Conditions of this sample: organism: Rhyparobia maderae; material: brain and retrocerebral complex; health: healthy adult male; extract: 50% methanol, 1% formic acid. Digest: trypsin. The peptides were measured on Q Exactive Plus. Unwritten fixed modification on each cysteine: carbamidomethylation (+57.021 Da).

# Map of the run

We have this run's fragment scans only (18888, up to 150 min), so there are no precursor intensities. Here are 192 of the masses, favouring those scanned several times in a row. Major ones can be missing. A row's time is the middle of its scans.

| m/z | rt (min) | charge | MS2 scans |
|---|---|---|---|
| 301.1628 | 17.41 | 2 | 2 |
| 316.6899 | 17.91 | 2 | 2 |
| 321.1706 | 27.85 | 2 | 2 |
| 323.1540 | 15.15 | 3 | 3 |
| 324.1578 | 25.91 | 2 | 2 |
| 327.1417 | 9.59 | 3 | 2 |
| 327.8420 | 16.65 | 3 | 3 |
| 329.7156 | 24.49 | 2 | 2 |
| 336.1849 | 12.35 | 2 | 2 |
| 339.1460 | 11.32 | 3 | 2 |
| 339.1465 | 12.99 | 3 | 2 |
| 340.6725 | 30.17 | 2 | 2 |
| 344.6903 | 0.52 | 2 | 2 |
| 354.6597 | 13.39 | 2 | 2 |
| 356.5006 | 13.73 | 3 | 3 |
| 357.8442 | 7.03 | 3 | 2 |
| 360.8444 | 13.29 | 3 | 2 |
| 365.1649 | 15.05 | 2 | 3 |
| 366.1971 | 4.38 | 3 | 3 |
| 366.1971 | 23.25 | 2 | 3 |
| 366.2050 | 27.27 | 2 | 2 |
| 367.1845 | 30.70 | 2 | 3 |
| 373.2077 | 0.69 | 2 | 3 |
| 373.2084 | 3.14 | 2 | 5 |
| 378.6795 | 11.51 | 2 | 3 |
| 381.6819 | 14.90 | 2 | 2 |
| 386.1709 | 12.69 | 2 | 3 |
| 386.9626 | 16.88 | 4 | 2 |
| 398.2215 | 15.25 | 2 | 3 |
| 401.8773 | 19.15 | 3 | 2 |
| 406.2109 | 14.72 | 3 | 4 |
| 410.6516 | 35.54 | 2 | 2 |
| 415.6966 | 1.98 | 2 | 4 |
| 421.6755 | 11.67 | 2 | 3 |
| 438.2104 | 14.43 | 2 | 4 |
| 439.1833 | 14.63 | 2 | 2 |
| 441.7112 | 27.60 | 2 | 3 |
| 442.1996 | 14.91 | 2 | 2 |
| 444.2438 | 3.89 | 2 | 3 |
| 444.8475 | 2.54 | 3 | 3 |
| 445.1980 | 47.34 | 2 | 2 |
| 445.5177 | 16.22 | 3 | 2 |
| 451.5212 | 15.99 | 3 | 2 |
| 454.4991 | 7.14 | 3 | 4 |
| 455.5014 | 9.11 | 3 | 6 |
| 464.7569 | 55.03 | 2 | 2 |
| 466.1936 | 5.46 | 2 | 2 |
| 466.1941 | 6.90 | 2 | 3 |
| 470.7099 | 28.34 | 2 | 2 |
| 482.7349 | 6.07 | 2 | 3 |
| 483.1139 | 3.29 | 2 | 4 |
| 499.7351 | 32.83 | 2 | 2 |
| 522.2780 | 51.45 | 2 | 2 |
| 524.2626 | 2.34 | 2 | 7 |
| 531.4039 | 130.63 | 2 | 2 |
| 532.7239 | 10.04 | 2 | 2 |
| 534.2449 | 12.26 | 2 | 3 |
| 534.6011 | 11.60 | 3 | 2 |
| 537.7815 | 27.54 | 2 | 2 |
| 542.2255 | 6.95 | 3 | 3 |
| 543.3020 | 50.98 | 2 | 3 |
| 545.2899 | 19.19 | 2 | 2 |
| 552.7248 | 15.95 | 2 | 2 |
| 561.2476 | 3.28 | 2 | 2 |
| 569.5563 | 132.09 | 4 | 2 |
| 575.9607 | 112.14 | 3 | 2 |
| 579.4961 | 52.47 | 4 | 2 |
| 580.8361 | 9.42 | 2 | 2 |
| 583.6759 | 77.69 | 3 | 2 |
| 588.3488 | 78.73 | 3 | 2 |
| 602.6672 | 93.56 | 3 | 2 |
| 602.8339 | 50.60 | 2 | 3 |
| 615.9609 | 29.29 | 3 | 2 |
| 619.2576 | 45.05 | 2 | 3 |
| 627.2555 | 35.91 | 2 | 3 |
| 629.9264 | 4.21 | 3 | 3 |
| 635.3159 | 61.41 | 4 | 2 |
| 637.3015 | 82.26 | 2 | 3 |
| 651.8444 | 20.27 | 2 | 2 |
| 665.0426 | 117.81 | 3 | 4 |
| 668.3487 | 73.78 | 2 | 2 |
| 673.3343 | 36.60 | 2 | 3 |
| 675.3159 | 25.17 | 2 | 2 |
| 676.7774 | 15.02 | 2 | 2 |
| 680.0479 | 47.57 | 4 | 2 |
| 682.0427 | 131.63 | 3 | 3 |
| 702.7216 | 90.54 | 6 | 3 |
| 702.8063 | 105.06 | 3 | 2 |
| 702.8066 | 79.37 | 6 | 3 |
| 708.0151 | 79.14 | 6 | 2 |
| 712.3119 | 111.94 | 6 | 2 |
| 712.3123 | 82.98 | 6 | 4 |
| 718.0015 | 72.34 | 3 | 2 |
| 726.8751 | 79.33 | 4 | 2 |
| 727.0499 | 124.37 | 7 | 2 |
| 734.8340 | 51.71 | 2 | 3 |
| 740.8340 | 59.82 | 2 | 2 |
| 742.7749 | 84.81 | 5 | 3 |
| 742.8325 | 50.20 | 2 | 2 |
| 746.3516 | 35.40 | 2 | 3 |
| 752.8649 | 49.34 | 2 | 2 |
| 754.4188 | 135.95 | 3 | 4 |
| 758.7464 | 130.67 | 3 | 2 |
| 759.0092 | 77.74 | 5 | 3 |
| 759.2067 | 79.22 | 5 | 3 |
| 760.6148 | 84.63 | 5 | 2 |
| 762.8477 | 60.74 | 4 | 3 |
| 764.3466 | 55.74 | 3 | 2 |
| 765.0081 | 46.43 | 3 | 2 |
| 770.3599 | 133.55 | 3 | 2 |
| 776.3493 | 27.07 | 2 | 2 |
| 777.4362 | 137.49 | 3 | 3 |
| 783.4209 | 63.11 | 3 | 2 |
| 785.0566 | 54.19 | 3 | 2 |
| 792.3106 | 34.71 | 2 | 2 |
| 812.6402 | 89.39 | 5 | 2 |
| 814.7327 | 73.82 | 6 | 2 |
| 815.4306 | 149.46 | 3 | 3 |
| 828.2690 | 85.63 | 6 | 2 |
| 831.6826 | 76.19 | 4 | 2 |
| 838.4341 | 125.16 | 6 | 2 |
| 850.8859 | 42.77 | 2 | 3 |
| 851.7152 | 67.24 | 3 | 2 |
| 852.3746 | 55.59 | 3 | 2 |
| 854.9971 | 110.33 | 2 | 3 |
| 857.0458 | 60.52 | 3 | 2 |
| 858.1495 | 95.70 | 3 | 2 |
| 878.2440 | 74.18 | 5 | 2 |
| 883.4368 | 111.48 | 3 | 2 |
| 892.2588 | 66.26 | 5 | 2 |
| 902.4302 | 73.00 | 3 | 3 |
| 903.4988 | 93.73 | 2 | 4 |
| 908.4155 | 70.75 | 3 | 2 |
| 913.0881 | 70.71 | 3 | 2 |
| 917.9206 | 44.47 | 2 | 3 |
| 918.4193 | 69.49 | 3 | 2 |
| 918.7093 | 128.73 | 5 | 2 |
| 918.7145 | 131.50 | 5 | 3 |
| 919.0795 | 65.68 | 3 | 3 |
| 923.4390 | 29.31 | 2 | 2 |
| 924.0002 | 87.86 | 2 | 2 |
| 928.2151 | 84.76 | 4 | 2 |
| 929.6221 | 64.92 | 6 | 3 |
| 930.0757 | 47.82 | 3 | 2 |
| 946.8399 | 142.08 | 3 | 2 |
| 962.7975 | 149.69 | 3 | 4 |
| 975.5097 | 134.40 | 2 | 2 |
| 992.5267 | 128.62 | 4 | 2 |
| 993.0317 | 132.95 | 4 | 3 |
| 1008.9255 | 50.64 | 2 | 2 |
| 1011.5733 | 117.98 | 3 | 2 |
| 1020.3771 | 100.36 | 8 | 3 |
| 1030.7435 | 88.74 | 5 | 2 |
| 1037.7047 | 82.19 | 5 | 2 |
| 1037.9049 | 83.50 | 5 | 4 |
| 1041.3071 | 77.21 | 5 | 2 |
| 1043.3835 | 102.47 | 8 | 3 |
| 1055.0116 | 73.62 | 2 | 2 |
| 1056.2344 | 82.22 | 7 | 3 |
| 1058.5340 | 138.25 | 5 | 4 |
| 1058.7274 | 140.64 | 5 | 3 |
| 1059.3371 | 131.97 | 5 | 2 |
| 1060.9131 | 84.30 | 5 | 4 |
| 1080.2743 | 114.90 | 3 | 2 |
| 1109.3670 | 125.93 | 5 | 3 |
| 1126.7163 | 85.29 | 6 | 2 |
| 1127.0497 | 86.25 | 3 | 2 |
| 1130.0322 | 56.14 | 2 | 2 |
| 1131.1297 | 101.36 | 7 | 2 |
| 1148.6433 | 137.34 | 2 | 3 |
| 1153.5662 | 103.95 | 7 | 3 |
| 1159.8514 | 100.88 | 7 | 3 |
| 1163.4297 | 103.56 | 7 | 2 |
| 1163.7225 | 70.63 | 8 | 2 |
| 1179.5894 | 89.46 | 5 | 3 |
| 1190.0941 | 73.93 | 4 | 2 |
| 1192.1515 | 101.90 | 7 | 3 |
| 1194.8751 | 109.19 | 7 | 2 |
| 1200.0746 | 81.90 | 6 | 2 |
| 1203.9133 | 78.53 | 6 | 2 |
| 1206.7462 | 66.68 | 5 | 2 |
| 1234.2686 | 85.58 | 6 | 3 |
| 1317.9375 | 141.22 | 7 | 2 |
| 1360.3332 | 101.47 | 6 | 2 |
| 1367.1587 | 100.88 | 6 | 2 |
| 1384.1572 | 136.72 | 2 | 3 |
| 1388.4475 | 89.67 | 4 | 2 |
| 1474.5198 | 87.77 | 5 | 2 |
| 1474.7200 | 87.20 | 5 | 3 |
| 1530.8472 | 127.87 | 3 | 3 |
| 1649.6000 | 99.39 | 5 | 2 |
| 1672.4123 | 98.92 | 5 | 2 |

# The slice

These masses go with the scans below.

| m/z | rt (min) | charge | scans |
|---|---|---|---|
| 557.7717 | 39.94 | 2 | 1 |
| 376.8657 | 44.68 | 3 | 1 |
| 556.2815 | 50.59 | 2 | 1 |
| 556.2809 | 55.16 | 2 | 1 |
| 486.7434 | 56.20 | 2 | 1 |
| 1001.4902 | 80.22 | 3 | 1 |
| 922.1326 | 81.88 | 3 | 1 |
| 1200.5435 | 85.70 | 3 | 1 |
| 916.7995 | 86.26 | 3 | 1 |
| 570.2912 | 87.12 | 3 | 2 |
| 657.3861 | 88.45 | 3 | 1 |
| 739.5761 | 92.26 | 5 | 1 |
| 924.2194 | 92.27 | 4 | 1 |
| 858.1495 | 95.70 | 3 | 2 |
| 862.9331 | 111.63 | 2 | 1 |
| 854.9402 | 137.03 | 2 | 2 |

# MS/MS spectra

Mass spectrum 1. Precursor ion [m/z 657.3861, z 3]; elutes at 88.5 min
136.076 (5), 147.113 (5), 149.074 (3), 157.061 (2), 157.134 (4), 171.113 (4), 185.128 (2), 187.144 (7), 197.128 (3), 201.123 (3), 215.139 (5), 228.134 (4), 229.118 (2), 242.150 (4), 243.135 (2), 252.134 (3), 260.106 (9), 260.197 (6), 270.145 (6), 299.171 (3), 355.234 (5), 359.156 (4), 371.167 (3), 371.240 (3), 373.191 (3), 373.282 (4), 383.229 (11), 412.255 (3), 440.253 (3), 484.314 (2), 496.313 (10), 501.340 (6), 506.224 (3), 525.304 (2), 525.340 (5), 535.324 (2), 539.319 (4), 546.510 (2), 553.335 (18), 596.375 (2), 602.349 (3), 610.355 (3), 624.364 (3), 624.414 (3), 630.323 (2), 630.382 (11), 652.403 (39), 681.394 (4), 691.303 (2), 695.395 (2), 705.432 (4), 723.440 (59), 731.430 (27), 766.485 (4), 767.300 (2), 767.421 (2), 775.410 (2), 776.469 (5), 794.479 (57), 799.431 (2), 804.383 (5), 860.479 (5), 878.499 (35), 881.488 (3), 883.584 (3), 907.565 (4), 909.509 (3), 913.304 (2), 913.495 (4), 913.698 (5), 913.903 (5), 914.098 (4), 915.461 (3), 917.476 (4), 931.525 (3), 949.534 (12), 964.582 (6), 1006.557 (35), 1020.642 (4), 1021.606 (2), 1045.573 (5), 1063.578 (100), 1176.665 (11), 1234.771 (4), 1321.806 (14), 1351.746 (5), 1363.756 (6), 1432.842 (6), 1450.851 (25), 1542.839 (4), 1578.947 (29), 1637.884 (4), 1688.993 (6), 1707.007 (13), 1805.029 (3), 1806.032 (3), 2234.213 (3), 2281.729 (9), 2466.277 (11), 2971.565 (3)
Interpretation: PTALIGVAAIGGAFTEQILK
Estimated confidence: very strong
Annotation:
1063.578 y10
723.440 b8
794.479 b9
652.403 b7
878.499 y7
1006.557 y9
731.430 y6
553.335 b6
949.534 y8
1176.665 y11
630.382 y5
383.229 b4
496.313 b5
187.144 y3(2+)
501.340 y4
270.145 b3
964.582 b11
260.197 y2
776.469 b9-18
355.234 a4
1045.573 y10-18
525.340 a6
147.113 y1
359.156 internal TEQ
373.282 y3
766.485 a9
228.134 internal GVA
907.565 b10
242.150 a3
171.113 a2
157.134 internal AL-28
705.432 b8-18
1806.032 b19-18
252.134 b3-18
506.224 internal FTEQ
299.171 internal GVAA
931.525 y8-18
535.324 b6-18
1021.606 b12
484.314 y4-17
185.128 internal AL

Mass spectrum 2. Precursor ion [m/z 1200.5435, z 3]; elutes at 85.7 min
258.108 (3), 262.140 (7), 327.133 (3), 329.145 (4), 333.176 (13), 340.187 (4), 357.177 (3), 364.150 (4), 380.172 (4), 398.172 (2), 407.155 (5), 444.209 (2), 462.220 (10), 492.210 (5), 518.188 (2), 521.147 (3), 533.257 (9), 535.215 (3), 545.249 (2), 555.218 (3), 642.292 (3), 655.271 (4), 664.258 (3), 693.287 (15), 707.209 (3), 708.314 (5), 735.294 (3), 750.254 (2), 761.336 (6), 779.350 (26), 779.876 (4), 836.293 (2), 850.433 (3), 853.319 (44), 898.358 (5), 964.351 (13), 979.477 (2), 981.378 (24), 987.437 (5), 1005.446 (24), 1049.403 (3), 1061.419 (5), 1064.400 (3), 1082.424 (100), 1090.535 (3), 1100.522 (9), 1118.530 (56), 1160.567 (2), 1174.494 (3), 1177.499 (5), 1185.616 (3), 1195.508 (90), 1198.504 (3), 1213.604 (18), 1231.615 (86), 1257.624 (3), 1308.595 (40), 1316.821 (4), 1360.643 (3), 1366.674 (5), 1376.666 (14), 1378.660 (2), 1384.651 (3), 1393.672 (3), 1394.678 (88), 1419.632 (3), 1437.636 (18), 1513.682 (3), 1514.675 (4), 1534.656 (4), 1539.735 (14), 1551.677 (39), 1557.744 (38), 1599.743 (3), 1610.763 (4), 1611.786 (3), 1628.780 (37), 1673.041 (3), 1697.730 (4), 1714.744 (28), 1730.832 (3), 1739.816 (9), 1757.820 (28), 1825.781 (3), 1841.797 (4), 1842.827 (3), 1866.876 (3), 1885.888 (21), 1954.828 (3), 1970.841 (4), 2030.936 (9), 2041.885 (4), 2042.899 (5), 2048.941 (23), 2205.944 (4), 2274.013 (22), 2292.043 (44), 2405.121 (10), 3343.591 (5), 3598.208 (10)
Interpretation: HPYFYAPELLYYAEQYNEILTQCCAEADK
Estimated confidence: very strong
Annotation:
1082.424 y9
1195.508 y10
1394.678 b11
1231.615 b10
1118.530 b9
853.319 y7
2292.043 b18
1308.595 y11
1551.677 y13
1557.744 b12
1628.780 b13
1757.820 b14
1714.744 y14
779.350 b6
1005.446 b8
981.378 y8
2048.941 b16
2274.013 b18-18
1885.888 b15
1213.604 b10-18
1437.636 y12
693.287 y6
1539.735 b12-18
1376.666 b11-18
333.176 y3
964.351 y8-17
462.220 y4
2405.121 b19
1100.522 b9-18
2030.936 b16-18
533.257 y5
1739.816 b14-18
262.140 y2
761.336 b6-18
987.437 b8-18
1177.499 y10-18
407.155 internal YNE
708.314 b5
492.210 internal YAEQ
329.145 internal AEQ
380.172 b3-18
1534.656 y13-17
364.150 internal YAE
1697.730 y14-17
340.187 internal PEL
1610.763 b13-18
2205.944 y18
1954.828 y16-17
327.133 internal YY
1825.781 y15-17
642.292 internal PYFYA
535.215 internal EQYN
1419.632 y12-18
258.108 internal EQ
521.147 internal CCAE
1090.535 a9
357.177 internal NEI
545.249 b4
398.172 internal YYA
836.293 y7-17
444.209 y4-18

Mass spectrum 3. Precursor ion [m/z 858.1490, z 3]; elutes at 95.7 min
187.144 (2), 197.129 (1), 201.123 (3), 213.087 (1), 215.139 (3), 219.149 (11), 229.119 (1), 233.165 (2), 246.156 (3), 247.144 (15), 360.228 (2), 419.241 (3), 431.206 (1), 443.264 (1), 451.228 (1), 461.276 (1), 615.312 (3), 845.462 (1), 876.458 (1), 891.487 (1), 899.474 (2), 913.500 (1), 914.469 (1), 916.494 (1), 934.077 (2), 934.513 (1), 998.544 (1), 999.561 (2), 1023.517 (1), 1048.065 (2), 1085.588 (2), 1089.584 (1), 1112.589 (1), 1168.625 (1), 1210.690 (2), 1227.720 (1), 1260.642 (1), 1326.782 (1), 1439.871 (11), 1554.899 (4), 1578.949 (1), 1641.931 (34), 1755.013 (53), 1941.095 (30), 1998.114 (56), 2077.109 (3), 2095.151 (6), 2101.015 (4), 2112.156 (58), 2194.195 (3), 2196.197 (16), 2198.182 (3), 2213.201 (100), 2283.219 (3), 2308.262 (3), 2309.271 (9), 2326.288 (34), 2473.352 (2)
Interpretation: VFITNGWLSDLVIVVAVTNREAR
Estimated confidence: very strong
Annotation:
2213.201 y20
2112.156 y19
1998.114 y18
1755.013 y16
1641.931 y15
2326.288 y21
1941.095 y17
247.144 b2
1439.871 y13
219.149 a2
2309.271 b21-18
1554.899 y14
201.123 internal LS
2308.262 y21-18
246.156 y2
615.312 b6-17
215.139 internal IT
2473.352 y22
360.228 b3
999.561 y18(2+)
1048.065 y19-17(2+)
899.474 y8-17
187.144 internal IT-28
1210.690 y11-17
1326.782 y12
197.129 internal IT-18
998.544 y9-17
229.119 internal DL
913.500 b8-18
1227.720 y11
914.469 b8-17
461.276 b4
443.264 b4-18
845.462 y7
916.494 y8

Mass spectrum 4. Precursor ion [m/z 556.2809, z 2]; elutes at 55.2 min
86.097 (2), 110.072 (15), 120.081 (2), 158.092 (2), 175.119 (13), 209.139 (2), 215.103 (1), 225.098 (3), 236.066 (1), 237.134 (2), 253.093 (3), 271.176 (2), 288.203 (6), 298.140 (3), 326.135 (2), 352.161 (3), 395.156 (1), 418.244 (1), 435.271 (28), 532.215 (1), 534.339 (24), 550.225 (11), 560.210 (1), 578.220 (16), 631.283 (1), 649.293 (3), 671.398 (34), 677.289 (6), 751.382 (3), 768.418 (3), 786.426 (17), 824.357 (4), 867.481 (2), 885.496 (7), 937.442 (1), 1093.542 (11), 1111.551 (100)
Interpretation: [Gln->pyro-Glu]-QDVDHVFLR
Estimated confidence: very strong
Annotation:
1111.551 precursor
671.398 y5
435.271 y3
534.339 y4
786.426 y6
578.220 b5
110.072 Imm-H
175.119 y1
550.225 a5
885.496 y7
677.289 b6
288.203 y2
824.357 b7
253.093 internal DH
768.418 y6-18
649.293 a6
225.098 internal DH-28
298.140 a3
352.161 internal VDH
867.481 y7-18
271.176 y2-17
158.092 y1-17
237.134 internal HV
86.097 Imm-L/I
209.139 internal HV-28
120.081 Imm-F
326.135 b3
560.210 b5-18
418.244 y3-17
937.442 b8
215.103 internal DV

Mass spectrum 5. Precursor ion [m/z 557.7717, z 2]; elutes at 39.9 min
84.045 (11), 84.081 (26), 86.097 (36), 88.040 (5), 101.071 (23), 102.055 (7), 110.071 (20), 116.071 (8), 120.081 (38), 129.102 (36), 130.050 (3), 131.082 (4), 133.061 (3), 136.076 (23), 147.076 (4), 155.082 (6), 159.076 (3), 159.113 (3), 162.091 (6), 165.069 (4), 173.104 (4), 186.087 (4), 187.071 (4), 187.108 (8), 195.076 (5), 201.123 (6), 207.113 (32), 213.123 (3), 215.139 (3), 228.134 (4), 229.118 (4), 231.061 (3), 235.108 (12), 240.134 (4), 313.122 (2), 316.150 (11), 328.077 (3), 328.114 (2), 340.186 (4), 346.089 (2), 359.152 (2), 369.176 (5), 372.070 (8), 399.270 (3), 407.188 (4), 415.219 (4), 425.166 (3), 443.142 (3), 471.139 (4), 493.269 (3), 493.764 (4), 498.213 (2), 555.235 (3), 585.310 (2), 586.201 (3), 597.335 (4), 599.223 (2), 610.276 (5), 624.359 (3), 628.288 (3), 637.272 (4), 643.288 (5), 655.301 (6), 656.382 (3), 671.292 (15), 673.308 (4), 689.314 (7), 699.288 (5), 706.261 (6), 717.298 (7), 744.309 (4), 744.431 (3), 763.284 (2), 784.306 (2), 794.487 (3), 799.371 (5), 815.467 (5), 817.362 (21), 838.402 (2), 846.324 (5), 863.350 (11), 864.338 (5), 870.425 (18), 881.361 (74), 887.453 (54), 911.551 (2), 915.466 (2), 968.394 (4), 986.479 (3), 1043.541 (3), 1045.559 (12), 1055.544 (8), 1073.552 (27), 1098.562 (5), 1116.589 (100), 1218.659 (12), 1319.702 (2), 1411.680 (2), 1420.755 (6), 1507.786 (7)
Interpretation: no peptide assigned

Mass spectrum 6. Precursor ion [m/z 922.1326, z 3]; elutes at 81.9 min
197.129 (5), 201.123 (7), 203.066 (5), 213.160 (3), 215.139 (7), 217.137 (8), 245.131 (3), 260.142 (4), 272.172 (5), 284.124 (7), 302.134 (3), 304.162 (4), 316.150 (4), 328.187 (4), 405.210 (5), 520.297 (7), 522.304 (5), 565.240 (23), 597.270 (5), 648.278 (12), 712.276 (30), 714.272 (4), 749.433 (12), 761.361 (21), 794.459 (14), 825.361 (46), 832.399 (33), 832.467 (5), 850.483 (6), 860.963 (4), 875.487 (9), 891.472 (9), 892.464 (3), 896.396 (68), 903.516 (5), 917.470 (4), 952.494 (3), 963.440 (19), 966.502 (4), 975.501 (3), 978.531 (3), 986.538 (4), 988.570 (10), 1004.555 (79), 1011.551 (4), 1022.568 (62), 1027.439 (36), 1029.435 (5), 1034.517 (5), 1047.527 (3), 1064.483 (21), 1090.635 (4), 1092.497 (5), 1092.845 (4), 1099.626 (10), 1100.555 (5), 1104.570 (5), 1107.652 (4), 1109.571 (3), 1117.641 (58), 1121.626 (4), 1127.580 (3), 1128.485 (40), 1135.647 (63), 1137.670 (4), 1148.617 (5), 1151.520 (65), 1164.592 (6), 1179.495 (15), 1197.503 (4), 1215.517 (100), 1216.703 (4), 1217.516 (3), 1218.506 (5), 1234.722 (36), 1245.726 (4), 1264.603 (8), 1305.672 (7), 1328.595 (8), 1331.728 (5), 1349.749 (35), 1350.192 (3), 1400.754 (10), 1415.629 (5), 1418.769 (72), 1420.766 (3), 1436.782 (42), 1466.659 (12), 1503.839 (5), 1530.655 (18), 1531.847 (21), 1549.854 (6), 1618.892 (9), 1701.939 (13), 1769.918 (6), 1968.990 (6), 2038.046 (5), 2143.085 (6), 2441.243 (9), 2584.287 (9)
Interpretation: LGTLHGGLTATLVDSISTMALM[Oxidation]CTER
Estimated confidence: strong
Annotation:
1215.517 y10
1004.555 b11-18
1418.769 b15-18
896.396 y7
1151.520 y10-64
1135.647 b12
1022.568 b11
1117.641 b12-18
825.361 y6
1436.782 b15
1128.485 y9
1234.722 b13
1027.439 y8
1349.749 b14
832.399 y7-64
712.276 y5
565.240 y4
1531.847 b16-18
1064.483 y9-64
761.361 y6-64
963.440 y8-64
1530.655 y13
648.278 y5-64
749.433 b8
1466.659 y13-64
1618.892 b17-18
1328.595 y11
1264.603 y11-64
284.124 internal VDS-18
201.123 internal SI
215.139 internal TL
1549.854 b16
850.483 b9
405.210 y3
1100.555 b22(2+)
1415.629 y12
197.129 internal TL-18
832.467 b9-18
1331.728 b14-18
522.304 b5
203.066 internal DS
903.516 b10-18
304.162 y2
328.187 internal LVD
1197.503 y10-18
1107.652 a12
1216.703 b13-18
316.150 internal DSI
213.160 internal LV
302.134 internal VDS

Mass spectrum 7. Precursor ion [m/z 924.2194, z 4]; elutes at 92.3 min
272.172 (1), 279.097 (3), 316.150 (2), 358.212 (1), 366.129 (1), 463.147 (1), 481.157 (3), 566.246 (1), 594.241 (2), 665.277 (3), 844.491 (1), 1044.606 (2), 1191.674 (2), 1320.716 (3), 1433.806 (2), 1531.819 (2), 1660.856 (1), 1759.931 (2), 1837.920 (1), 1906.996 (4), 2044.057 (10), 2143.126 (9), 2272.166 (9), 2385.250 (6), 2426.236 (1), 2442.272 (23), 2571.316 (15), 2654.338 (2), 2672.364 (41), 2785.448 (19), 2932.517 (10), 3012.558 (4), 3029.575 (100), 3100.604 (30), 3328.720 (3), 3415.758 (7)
Interpretation: DYSDLAPFITEGLEVHFVEHYRDIFPIAFPR
Estimated confidence: very strong
Annotation:
3029.575 y25
2672.364 y22
3100.604 y26
2442.272 y20
2785.448 y23
2571.316 y21
2932.517 y24
2044.057 y16
2143.126 y17
2272.166 y18
3415.758 y29
2385.250 y19
1906.996 y15
3012.558 y25-17
279.097 b2
3328.720 y28
481.157 b4
665.277 b6
1531.819 y12
594.241 b5
2654.338 y22-18
1759.931 y14
316.150 internal SDL
1660.856 y13
358.212 internal PFI
272.172 y2
366.129 b3
463.147 b4-18
566.246 a5

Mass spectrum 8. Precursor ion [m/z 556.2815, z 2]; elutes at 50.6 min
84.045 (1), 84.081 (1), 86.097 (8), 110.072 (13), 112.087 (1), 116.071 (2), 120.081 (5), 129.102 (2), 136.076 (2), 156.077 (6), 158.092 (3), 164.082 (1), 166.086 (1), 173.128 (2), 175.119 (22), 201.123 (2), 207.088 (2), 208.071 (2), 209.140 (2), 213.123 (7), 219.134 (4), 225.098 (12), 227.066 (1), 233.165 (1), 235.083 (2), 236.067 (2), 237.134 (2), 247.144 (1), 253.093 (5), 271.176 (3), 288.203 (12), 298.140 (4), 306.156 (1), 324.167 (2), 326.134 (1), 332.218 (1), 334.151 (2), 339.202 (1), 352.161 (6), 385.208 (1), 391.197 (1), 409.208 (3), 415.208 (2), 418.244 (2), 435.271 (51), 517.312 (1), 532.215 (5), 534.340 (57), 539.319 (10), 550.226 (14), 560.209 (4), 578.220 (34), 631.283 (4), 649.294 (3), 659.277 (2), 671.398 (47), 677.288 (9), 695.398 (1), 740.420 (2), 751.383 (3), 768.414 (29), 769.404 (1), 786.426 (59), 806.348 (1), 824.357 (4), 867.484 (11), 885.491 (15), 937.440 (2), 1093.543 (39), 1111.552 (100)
Same precursor as scan 4, but 5 min earlier. Shared peaks include that scan's b8, y1, y2, y3, y4, y5, y6 and y7.
Interpretation: [Gln->pyro-Glu]-QDVDHVFLR
Estimated confidence: very strong
Annotation:
1111.552 precursor
786.426 y6
534.340 y4
435.271 y3
671.398 y5
578.220 b5
768.414 y6-18
175.119 y1
885.491 y7
550.226 a5
110.072 Imm-H
225.098 internal DH-28
288.203 y2
867.484 y7-18
677.288 b6
86.097 Imm-L/I
352.161 internal VDH
120.081 Imm-F
253.093 internal DH
824.357 b7
560.209 b5-18
298.140 a3
271.176 y2-17
649.294 a6
158.092 y1-17
659.277 b6-18
237.134 internal HV
209.140 internal HV-28
418.244 y3-17
937.440 b8
769.404 y6-17
227.066 b2
326.134 b3
84.045 a1
806.348 b7-18
247.144 internal VF
517.312 y4-17
112.087 Imm-R-17

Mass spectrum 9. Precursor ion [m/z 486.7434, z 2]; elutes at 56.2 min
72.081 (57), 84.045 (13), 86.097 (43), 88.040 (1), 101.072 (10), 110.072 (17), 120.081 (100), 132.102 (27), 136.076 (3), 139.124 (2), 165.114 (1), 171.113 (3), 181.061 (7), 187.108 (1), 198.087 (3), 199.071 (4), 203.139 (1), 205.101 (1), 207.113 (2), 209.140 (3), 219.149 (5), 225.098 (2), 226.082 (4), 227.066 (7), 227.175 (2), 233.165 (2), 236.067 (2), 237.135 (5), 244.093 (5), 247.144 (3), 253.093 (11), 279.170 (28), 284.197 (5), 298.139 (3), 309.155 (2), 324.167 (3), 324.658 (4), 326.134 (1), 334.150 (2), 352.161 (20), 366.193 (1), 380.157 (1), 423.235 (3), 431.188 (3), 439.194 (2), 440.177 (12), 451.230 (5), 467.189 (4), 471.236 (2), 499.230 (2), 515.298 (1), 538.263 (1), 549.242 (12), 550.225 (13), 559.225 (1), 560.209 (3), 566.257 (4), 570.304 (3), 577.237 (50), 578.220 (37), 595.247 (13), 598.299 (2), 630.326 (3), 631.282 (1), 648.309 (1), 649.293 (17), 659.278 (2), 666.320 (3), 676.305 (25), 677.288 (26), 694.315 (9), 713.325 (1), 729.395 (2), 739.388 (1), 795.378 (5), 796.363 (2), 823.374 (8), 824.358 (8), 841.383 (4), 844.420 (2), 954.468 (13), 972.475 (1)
Interpretation: QDVDHVFL
Estimated confidence: very strong
Annotation:
120.081 Imm-F
72.081 Imm-V
577.237 b5-18
86.097 Imm-L/I
578.220 b5-17
279.170 y2
132.102 y1
677.288 b6-17
676.305 b6-18
352.161 internal VDH
110.072 Imm-H
595.247 b5
84.045 Imm-Q-17
440.177 b4-18
253.093 internal DH
101.072 a1
694.315 b6
824.358 b7-17
823.374 b7-18
227.066 b2-17
451.230 internal VDHV
244.093 b2
219.149 internal VF-28
237.135 internal HV
841.383 b7
467.189 internal DVDH
226.082 b2-18
247.144 internal VF
209.140 internal HV-28
630.326 y5
666.320 a6
225.098 internal DH-28
499.230 internal DHVF
729.395 y6
844.420 y7
326.134 b3-17
515.298 y4
88.040 Imm-D
972.475 precursor

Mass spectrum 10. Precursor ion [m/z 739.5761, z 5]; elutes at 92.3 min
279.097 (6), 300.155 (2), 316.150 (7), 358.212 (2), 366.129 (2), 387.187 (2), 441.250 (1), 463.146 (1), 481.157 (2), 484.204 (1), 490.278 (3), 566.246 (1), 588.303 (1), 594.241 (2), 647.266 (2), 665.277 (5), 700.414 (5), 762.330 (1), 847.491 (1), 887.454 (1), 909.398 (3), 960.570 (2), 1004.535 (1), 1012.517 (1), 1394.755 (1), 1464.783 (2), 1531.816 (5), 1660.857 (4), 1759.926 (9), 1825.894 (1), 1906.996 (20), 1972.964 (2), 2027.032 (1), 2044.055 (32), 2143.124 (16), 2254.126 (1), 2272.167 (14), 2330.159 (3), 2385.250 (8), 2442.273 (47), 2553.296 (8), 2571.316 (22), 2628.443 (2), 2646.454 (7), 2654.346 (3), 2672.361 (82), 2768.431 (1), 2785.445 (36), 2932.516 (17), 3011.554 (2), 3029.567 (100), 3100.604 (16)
The same neutral mass as scan 7, in a different charge state and at about the same time. The peaks in common include that scan's y19, y20, y21, y22, y23, y24, y25 and y26.
Interpretation: DYSDLAPFITEGLEVHFVEHYRDIFPIAFPR
Estimated confidence: very strong
Annotation:
3029.567 y25
2672.361 y22
2442.273 y20
2785.445 y23
2044.055 y16
2571.316 y21
1906.996 y15
2932.516 y24
2143.124 y17
3100.604 y26
2272.167 y18
1759.926 y14
2385.250 y19
2553.296 y21-18
316.150 internal SDL
279.097 b2
1531.816 y12
665.277 b6
700.414 y6
1660.857 y13
490.278 y4
2654.346 y22-18
909.398 b8
387.187 internal SDLA
481.157 b4
594.241 b5
647.266 b6-18
3011.554 y25-18
358.212 internal PFI
366.129 b3
960.570 y8
300.155 internal DLA
2768.431 y23-17
1394.755 y11
463.146 b4-18
2027.032 y16-17
566.246 a5
588.303 internal PFITE
762.330 b7

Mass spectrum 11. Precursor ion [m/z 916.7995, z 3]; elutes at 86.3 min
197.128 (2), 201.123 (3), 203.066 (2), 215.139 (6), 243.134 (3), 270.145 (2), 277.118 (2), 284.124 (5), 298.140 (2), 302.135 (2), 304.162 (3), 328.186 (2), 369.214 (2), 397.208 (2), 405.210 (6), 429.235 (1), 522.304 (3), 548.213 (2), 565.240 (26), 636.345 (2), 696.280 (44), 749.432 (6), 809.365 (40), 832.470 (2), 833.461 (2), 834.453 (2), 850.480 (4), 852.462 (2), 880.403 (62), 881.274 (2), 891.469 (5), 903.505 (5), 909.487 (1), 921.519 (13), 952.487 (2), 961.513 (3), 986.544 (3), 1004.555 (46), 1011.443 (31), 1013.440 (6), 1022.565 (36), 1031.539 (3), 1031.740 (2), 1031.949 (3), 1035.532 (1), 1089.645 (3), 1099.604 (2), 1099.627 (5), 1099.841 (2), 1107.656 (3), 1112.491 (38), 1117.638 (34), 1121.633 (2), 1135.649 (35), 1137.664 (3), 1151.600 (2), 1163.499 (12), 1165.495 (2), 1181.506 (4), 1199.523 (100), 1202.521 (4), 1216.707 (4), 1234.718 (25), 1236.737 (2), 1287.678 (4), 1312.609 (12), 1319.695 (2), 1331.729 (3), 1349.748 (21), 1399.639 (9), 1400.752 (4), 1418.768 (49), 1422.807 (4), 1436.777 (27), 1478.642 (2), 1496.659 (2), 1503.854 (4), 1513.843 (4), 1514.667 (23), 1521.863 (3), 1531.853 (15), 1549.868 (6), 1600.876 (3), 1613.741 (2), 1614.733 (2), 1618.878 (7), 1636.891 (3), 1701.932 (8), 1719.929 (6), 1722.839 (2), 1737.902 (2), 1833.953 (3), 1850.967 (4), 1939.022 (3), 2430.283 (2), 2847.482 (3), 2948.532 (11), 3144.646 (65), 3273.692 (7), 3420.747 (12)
Against scan 6, the neutral mass is about 16.00 Da lighter. The peaks in common include scan 6's b12, b13, b14, b15, b16, y2, y3 and y4. Shifted by that mass: scan 6's y5 to 696.280, y6 to 809.365, y7 to 880.403, y8 to 1011.443, y9 to 1112.491.
Interpretation: LGTLHGGLTATLVDSISTMALMCTER
Estimated confidence: strong
Annotation:
1199.523 y10
880.403 y7
1418.768 b15-18
1004.555 b11-18
696.280 y5
809.365 y6
1112.491 y9
1022.565 b11
1135.649 b12
1117.638 b12-18
1011.443 y8
1436.777 b15
565.240 y4
1234.718 b13
1514.667 y13
1349.748 b14
1531.853 b16-18
921.519 b10
1312.609 y11
1399.639 y12
1618.878 b17-18
1549.868 b16
1719.929 b18-18
749.432 b8
405.210 y3
215.139 internal TL
903.505 b10-18
284.124 internal VDS-18
1216.707 b13-18
850.480 b9
1181.506 y10-18
1850.967 b19-18
522.304 b5
304.162 y2
1636.891 b17
1521.863 a16
961.513 b20-18(2+)
1107.656 a12
201.123 internal SI
1331.729 b14-18
1614.733 y14 isotope
328.186 internal LVD
1613.741 y14
636.345 b7
832.470 b9-18
302.135 internal VDS
203.066 internal DS
1496.659 y13-18
197.128 internal TL-18
548.213 y4-17
429.235 internal TLVD

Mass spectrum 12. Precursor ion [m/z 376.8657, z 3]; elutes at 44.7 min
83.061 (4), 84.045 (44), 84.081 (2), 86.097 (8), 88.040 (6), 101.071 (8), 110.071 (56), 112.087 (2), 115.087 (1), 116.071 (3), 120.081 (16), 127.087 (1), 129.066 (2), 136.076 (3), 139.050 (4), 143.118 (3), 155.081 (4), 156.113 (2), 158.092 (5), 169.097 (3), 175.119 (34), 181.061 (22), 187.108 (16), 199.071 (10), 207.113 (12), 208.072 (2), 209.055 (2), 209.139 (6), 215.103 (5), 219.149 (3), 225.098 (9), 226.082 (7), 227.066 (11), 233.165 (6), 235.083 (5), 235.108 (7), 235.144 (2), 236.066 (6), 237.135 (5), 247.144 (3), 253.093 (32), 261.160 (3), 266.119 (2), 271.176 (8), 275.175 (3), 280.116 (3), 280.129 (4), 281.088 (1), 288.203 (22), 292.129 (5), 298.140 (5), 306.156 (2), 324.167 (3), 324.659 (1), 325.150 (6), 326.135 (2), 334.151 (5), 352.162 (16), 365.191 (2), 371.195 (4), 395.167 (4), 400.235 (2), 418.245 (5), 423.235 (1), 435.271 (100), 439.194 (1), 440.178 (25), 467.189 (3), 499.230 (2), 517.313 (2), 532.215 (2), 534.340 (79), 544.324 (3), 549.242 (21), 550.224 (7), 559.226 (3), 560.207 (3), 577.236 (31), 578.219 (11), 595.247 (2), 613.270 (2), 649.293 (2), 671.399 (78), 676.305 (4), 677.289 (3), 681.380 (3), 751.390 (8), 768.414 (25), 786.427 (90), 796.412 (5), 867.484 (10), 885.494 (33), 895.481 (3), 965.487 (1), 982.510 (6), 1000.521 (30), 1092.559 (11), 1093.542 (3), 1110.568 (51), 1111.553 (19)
Against scan 8, this peptide measures about 17.03 Da heavier. Shared peaks include scan 8's y1, y2, y3, y4, y5, y6 and y7. Shifted by that mass: scan 8's b5 to 595.247.
Interpretation: QDVDHVFLR
Estimated confidence: very strong
Annotation:
435.271 y3
786.427 y6
534.340 y4
671.399 y5
110.071 Imm-H
84.045 Imm-Q-17
175.119 y1
885.494 y7
253.093 internal DH
577.236 b5-18
1000.521 y8
440.178 b4-18
768.414 y6-18
288.203 y2
120.081 Imm-F
187.108 internal DV-28
352.162 internal VDH
578.219 b5-17
227.066 b2-17
867.484 y7-18
225.098 internal DH-28
86.097 Imm-L/I
101.071 a1
271.176 y2-17
226.082 b2-18
209.139 internal HV-28
982.510 y8-18
233.165 internal FL-28
88.040 Imm-D
325.150 b3-18
158.092 y1-17
418.245 y3-17
215.103 internal DV
237.135 internal HV
676.305 b6-18
677.289 b6-17
247.144 internal VF
467.189 internal DVDH
261.160 internal FL
219.149 internal VF-28
112.087 Imm-R-17
326.135 b3-17
499.230 internal DHVF
517.313 y4-17
595.247 b5

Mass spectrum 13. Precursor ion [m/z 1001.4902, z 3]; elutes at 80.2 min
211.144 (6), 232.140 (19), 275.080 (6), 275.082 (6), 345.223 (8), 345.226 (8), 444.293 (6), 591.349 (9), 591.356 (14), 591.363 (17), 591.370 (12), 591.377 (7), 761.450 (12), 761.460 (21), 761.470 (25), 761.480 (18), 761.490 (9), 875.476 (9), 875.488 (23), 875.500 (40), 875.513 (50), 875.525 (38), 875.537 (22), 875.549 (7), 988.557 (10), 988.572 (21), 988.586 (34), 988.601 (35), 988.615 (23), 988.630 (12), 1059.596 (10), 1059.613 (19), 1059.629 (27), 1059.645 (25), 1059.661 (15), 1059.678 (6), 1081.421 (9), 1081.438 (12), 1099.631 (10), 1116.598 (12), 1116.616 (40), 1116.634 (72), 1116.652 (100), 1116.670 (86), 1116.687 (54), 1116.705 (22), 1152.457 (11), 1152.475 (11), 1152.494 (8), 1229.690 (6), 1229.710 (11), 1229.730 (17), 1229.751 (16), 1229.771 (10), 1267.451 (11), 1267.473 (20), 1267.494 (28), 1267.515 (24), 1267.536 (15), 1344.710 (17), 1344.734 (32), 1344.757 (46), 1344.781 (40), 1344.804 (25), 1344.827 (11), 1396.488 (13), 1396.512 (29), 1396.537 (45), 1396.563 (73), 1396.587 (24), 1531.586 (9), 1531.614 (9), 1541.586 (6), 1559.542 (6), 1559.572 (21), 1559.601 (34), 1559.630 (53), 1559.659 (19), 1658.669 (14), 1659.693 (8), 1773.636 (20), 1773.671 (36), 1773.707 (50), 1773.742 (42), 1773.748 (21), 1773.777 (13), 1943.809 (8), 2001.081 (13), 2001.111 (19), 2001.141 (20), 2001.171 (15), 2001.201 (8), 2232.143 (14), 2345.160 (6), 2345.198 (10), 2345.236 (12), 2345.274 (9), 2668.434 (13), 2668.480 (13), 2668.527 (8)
Interpretation: NCGSFTREEADEYVDIGALNGIFVLGR
Estimated confidence: very strong
Annotation:
1116.652 y11
875.513 y8
1773.707 b15
1344.757 y13
1396.537 b12
988.601 y9
1559.601 b13
1267.494 b11
1059.629 y10
761.470 y7
232.140 y2
591.363 y5
1229.730 y12
1658.669 b14
1081.438 b9
1152.475 b10
1099.631 y11-17
1531.614 a13
1943.809 b17
345.226 y3
275.080 b2
1541.586 b13-18
444.293 y4

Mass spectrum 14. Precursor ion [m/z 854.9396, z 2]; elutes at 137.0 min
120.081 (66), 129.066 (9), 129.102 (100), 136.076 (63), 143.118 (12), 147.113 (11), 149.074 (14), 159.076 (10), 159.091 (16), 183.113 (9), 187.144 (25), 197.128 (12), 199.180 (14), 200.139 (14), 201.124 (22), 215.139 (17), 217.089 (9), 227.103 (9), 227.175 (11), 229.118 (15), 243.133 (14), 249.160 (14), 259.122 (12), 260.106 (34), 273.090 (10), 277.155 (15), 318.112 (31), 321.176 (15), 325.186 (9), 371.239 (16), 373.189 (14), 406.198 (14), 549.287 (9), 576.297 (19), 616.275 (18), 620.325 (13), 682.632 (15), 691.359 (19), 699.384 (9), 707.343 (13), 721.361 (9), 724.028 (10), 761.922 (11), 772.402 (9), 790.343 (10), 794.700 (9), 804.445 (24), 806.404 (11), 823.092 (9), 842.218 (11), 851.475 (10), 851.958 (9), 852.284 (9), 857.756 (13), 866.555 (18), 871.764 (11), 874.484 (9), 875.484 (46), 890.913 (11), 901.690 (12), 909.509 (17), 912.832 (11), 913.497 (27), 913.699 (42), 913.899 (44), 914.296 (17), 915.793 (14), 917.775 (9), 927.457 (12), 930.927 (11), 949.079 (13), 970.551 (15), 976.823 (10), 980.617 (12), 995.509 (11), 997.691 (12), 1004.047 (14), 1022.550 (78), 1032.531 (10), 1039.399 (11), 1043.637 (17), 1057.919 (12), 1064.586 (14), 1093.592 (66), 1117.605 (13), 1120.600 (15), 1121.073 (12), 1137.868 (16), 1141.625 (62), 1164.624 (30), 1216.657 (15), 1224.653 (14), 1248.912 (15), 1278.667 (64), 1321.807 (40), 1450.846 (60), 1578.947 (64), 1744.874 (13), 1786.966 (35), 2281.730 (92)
Interpretation: DAMLNAAFALAADISSK
Estimated confidence: very strong
Annotation:
129.102 y1-18
1022.550 y10
120.081 Imm-F
1093.592 y11
1278.667 y13
875.484 y9
318.112 b3
1164.624 y12
804.445 y8
691.359 y7
616.275 b6
321.176 y3
620.325 y6
147.113 y1
159.076 a2
549.287 y5

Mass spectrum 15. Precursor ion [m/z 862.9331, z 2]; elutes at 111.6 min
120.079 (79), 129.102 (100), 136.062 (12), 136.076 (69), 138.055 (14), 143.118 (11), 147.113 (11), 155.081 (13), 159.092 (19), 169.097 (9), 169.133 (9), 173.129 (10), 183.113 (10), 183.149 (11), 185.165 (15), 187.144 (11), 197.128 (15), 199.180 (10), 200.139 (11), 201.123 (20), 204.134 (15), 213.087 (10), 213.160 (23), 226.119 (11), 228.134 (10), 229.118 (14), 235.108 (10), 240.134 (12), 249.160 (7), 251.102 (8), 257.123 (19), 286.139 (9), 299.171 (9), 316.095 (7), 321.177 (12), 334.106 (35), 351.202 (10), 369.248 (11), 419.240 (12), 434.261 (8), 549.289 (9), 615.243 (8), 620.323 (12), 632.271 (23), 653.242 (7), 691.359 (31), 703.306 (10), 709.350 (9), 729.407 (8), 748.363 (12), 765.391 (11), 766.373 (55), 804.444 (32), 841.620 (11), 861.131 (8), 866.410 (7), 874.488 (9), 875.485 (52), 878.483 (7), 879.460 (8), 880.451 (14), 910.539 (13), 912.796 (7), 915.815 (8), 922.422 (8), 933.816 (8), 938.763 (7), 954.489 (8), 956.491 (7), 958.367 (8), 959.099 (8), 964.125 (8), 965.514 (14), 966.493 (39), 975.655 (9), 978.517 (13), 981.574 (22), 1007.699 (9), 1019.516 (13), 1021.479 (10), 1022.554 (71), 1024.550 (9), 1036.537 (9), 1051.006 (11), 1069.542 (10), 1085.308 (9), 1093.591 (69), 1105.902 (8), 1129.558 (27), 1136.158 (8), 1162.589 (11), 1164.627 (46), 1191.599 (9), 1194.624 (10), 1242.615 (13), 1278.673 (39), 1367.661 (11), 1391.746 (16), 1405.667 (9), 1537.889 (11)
Compared with scan 14, this peptide measures about 15.99 Da heavier. Recurring here: that scan's y6, y7, y8, y9, y10, y11, y12 and y13. Moved by the same mass: scan 14's b3 to 334.106, b6 to 632.271.
Interpretation: DAM[Oxidation]LNAAFALAADISSK
Estimated confidence: very strong
Annotation:
129.102 y1-18
120.079 Imm-F
1022.554 y10
1093.591 y11
875.485 y9
1164.627 y12
1278.673 y13
334.106 b3
804.444 y8
691.359 y7
632.271 b6
257.123 internal NAA
1391.746 y14
620.323 y6
321.177 y3
147.113 y1
703.306 b7
299.171 internal LNA
549.289 y5
615.243 b6-17
434.261 y4
316.095 b3-18

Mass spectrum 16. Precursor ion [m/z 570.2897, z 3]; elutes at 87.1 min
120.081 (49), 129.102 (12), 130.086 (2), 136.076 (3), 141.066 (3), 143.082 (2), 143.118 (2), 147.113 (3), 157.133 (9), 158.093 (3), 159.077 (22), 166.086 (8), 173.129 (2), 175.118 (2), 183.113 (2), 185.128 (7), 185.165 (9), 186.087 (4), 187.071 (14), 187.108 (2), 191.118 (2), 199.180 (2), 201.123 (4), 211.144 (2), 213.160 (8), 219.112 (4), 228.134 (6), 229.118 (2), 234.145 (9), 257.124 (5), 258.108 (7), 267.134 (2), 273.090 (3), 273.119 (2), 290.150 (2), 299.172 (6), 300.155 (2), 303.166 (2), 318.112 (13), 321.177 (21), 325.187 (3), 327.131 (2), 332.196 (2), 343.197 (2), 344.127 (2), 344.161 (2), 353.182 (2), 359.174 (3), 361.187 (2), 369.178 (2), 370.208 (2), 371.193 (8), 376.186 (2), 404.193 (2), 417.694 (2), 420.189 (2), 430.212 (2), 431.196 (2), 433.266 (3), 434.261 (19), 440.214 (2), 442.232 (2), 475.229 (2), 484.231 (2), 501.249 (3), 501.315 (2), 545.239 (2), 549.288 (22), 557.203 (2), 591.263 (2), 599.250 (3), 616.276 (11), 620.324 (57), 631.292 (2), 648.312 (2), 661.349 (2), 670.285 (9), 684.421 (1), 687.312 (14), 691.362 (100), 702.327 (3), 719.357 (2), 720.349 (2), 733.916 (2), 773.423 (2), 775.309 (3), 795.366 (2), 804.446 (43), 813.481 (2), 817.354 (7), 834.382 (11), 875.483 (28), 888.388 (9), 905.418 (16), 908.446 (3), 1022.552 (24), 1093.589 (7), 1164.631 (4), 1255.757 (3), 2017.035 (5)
The same neutral mass as scan 14, in a different charge state, but 50 min earlier. The peaks in common include scan 14's y5, y6, y7, y8, y9, y10, y11 and y12.
Interpretation: DAMLNAAFALAADISSK
Estimated confidence: very strong
Annotation:
691.362 y7
620.324 y6
120.081 Imm-F
804.446 y8
875.483 y9
1022.552 y10
549.288 y5
159.077 a2
321.177 y3
434.261 y4
905.418 b9
187.071 b2
687.312 b7
318.112 b3
129.102 y1-18
616.276 b6
834.382 b8
234.145 y2
670.285 b7-17
157.133 internal AL-28
888.388 b9-17
371.193 internal LAAD
258.108 internal AAD
1093.589 y11
185.128 internal AL
817.354 b8-17
228.134 internal LN
299.172 internal LNA
257.124 internal NAA
219.112 internal AF
186.087 internal NA
201.123 internal IS
1164.631 y12
147.113 y1
599.250 b6-17
158.093 internal NA-28
359.174 internal MLN
183.113 internal IS-18
191.118 internal AF-28
143.082 internal AA
404.193 internal NAAF
431.196 b4
545.239 b5
130.086 y1-17
370.208 internal LNAA
361.187 internal AAFA
430.212 internal AMLN
300.155 internal ADI
303.166 y3-18
290.150 internal AAF
332.196 internal FAL
229.118 internal DI
173.129 internal IS-28

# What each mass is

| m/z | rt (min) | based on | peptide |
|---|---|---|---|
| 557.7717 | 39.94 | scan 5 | unknown |
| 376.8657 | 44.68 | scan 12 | QDVDHVFLR |
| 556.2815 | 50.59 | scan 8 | [Gln->pyro-Glu]-QDVDHVFLR |
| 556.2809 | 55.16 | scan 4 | [Gln->pyro-Glu]-QDVDHVFLR |
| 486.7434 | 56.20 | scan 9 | QDVDHVFL |
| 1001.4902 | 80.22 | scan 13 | NCGSFTREEADEYVDIGALNGIFVLGR |
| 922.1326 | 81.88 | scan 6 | LGTLHGGLTATLVDSISTMALM[Oxidation]CTER |
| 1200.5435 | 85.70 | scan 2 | HPYFYAPELLYYAEQYNEILTQCCAEADK |
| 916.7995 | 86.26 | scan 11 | LGTLHGGLTATLVDSISTMALMCTER |
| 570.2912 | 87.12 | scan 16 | DAMLNAAFALAADISSK |
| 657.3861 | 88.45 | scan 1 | PTALIGVAAIGGAFTEQILK |
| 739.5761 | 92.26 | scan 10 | DYSDLAPFITEGLEVHFVEHYRDIFPIAFPR |
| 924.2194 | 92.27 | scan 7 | DYSDLAPFITEGLEVHFVEHYRDIFPIAFPR |
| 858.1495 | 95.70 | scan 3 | VFITNGWLSDLVIVVAVTNREAR |
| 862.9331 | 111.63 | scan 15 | DAM[Oxidation]LNAAFALAADISSK |
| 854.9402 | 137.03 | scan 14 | DAMLNAAFALAADISSK |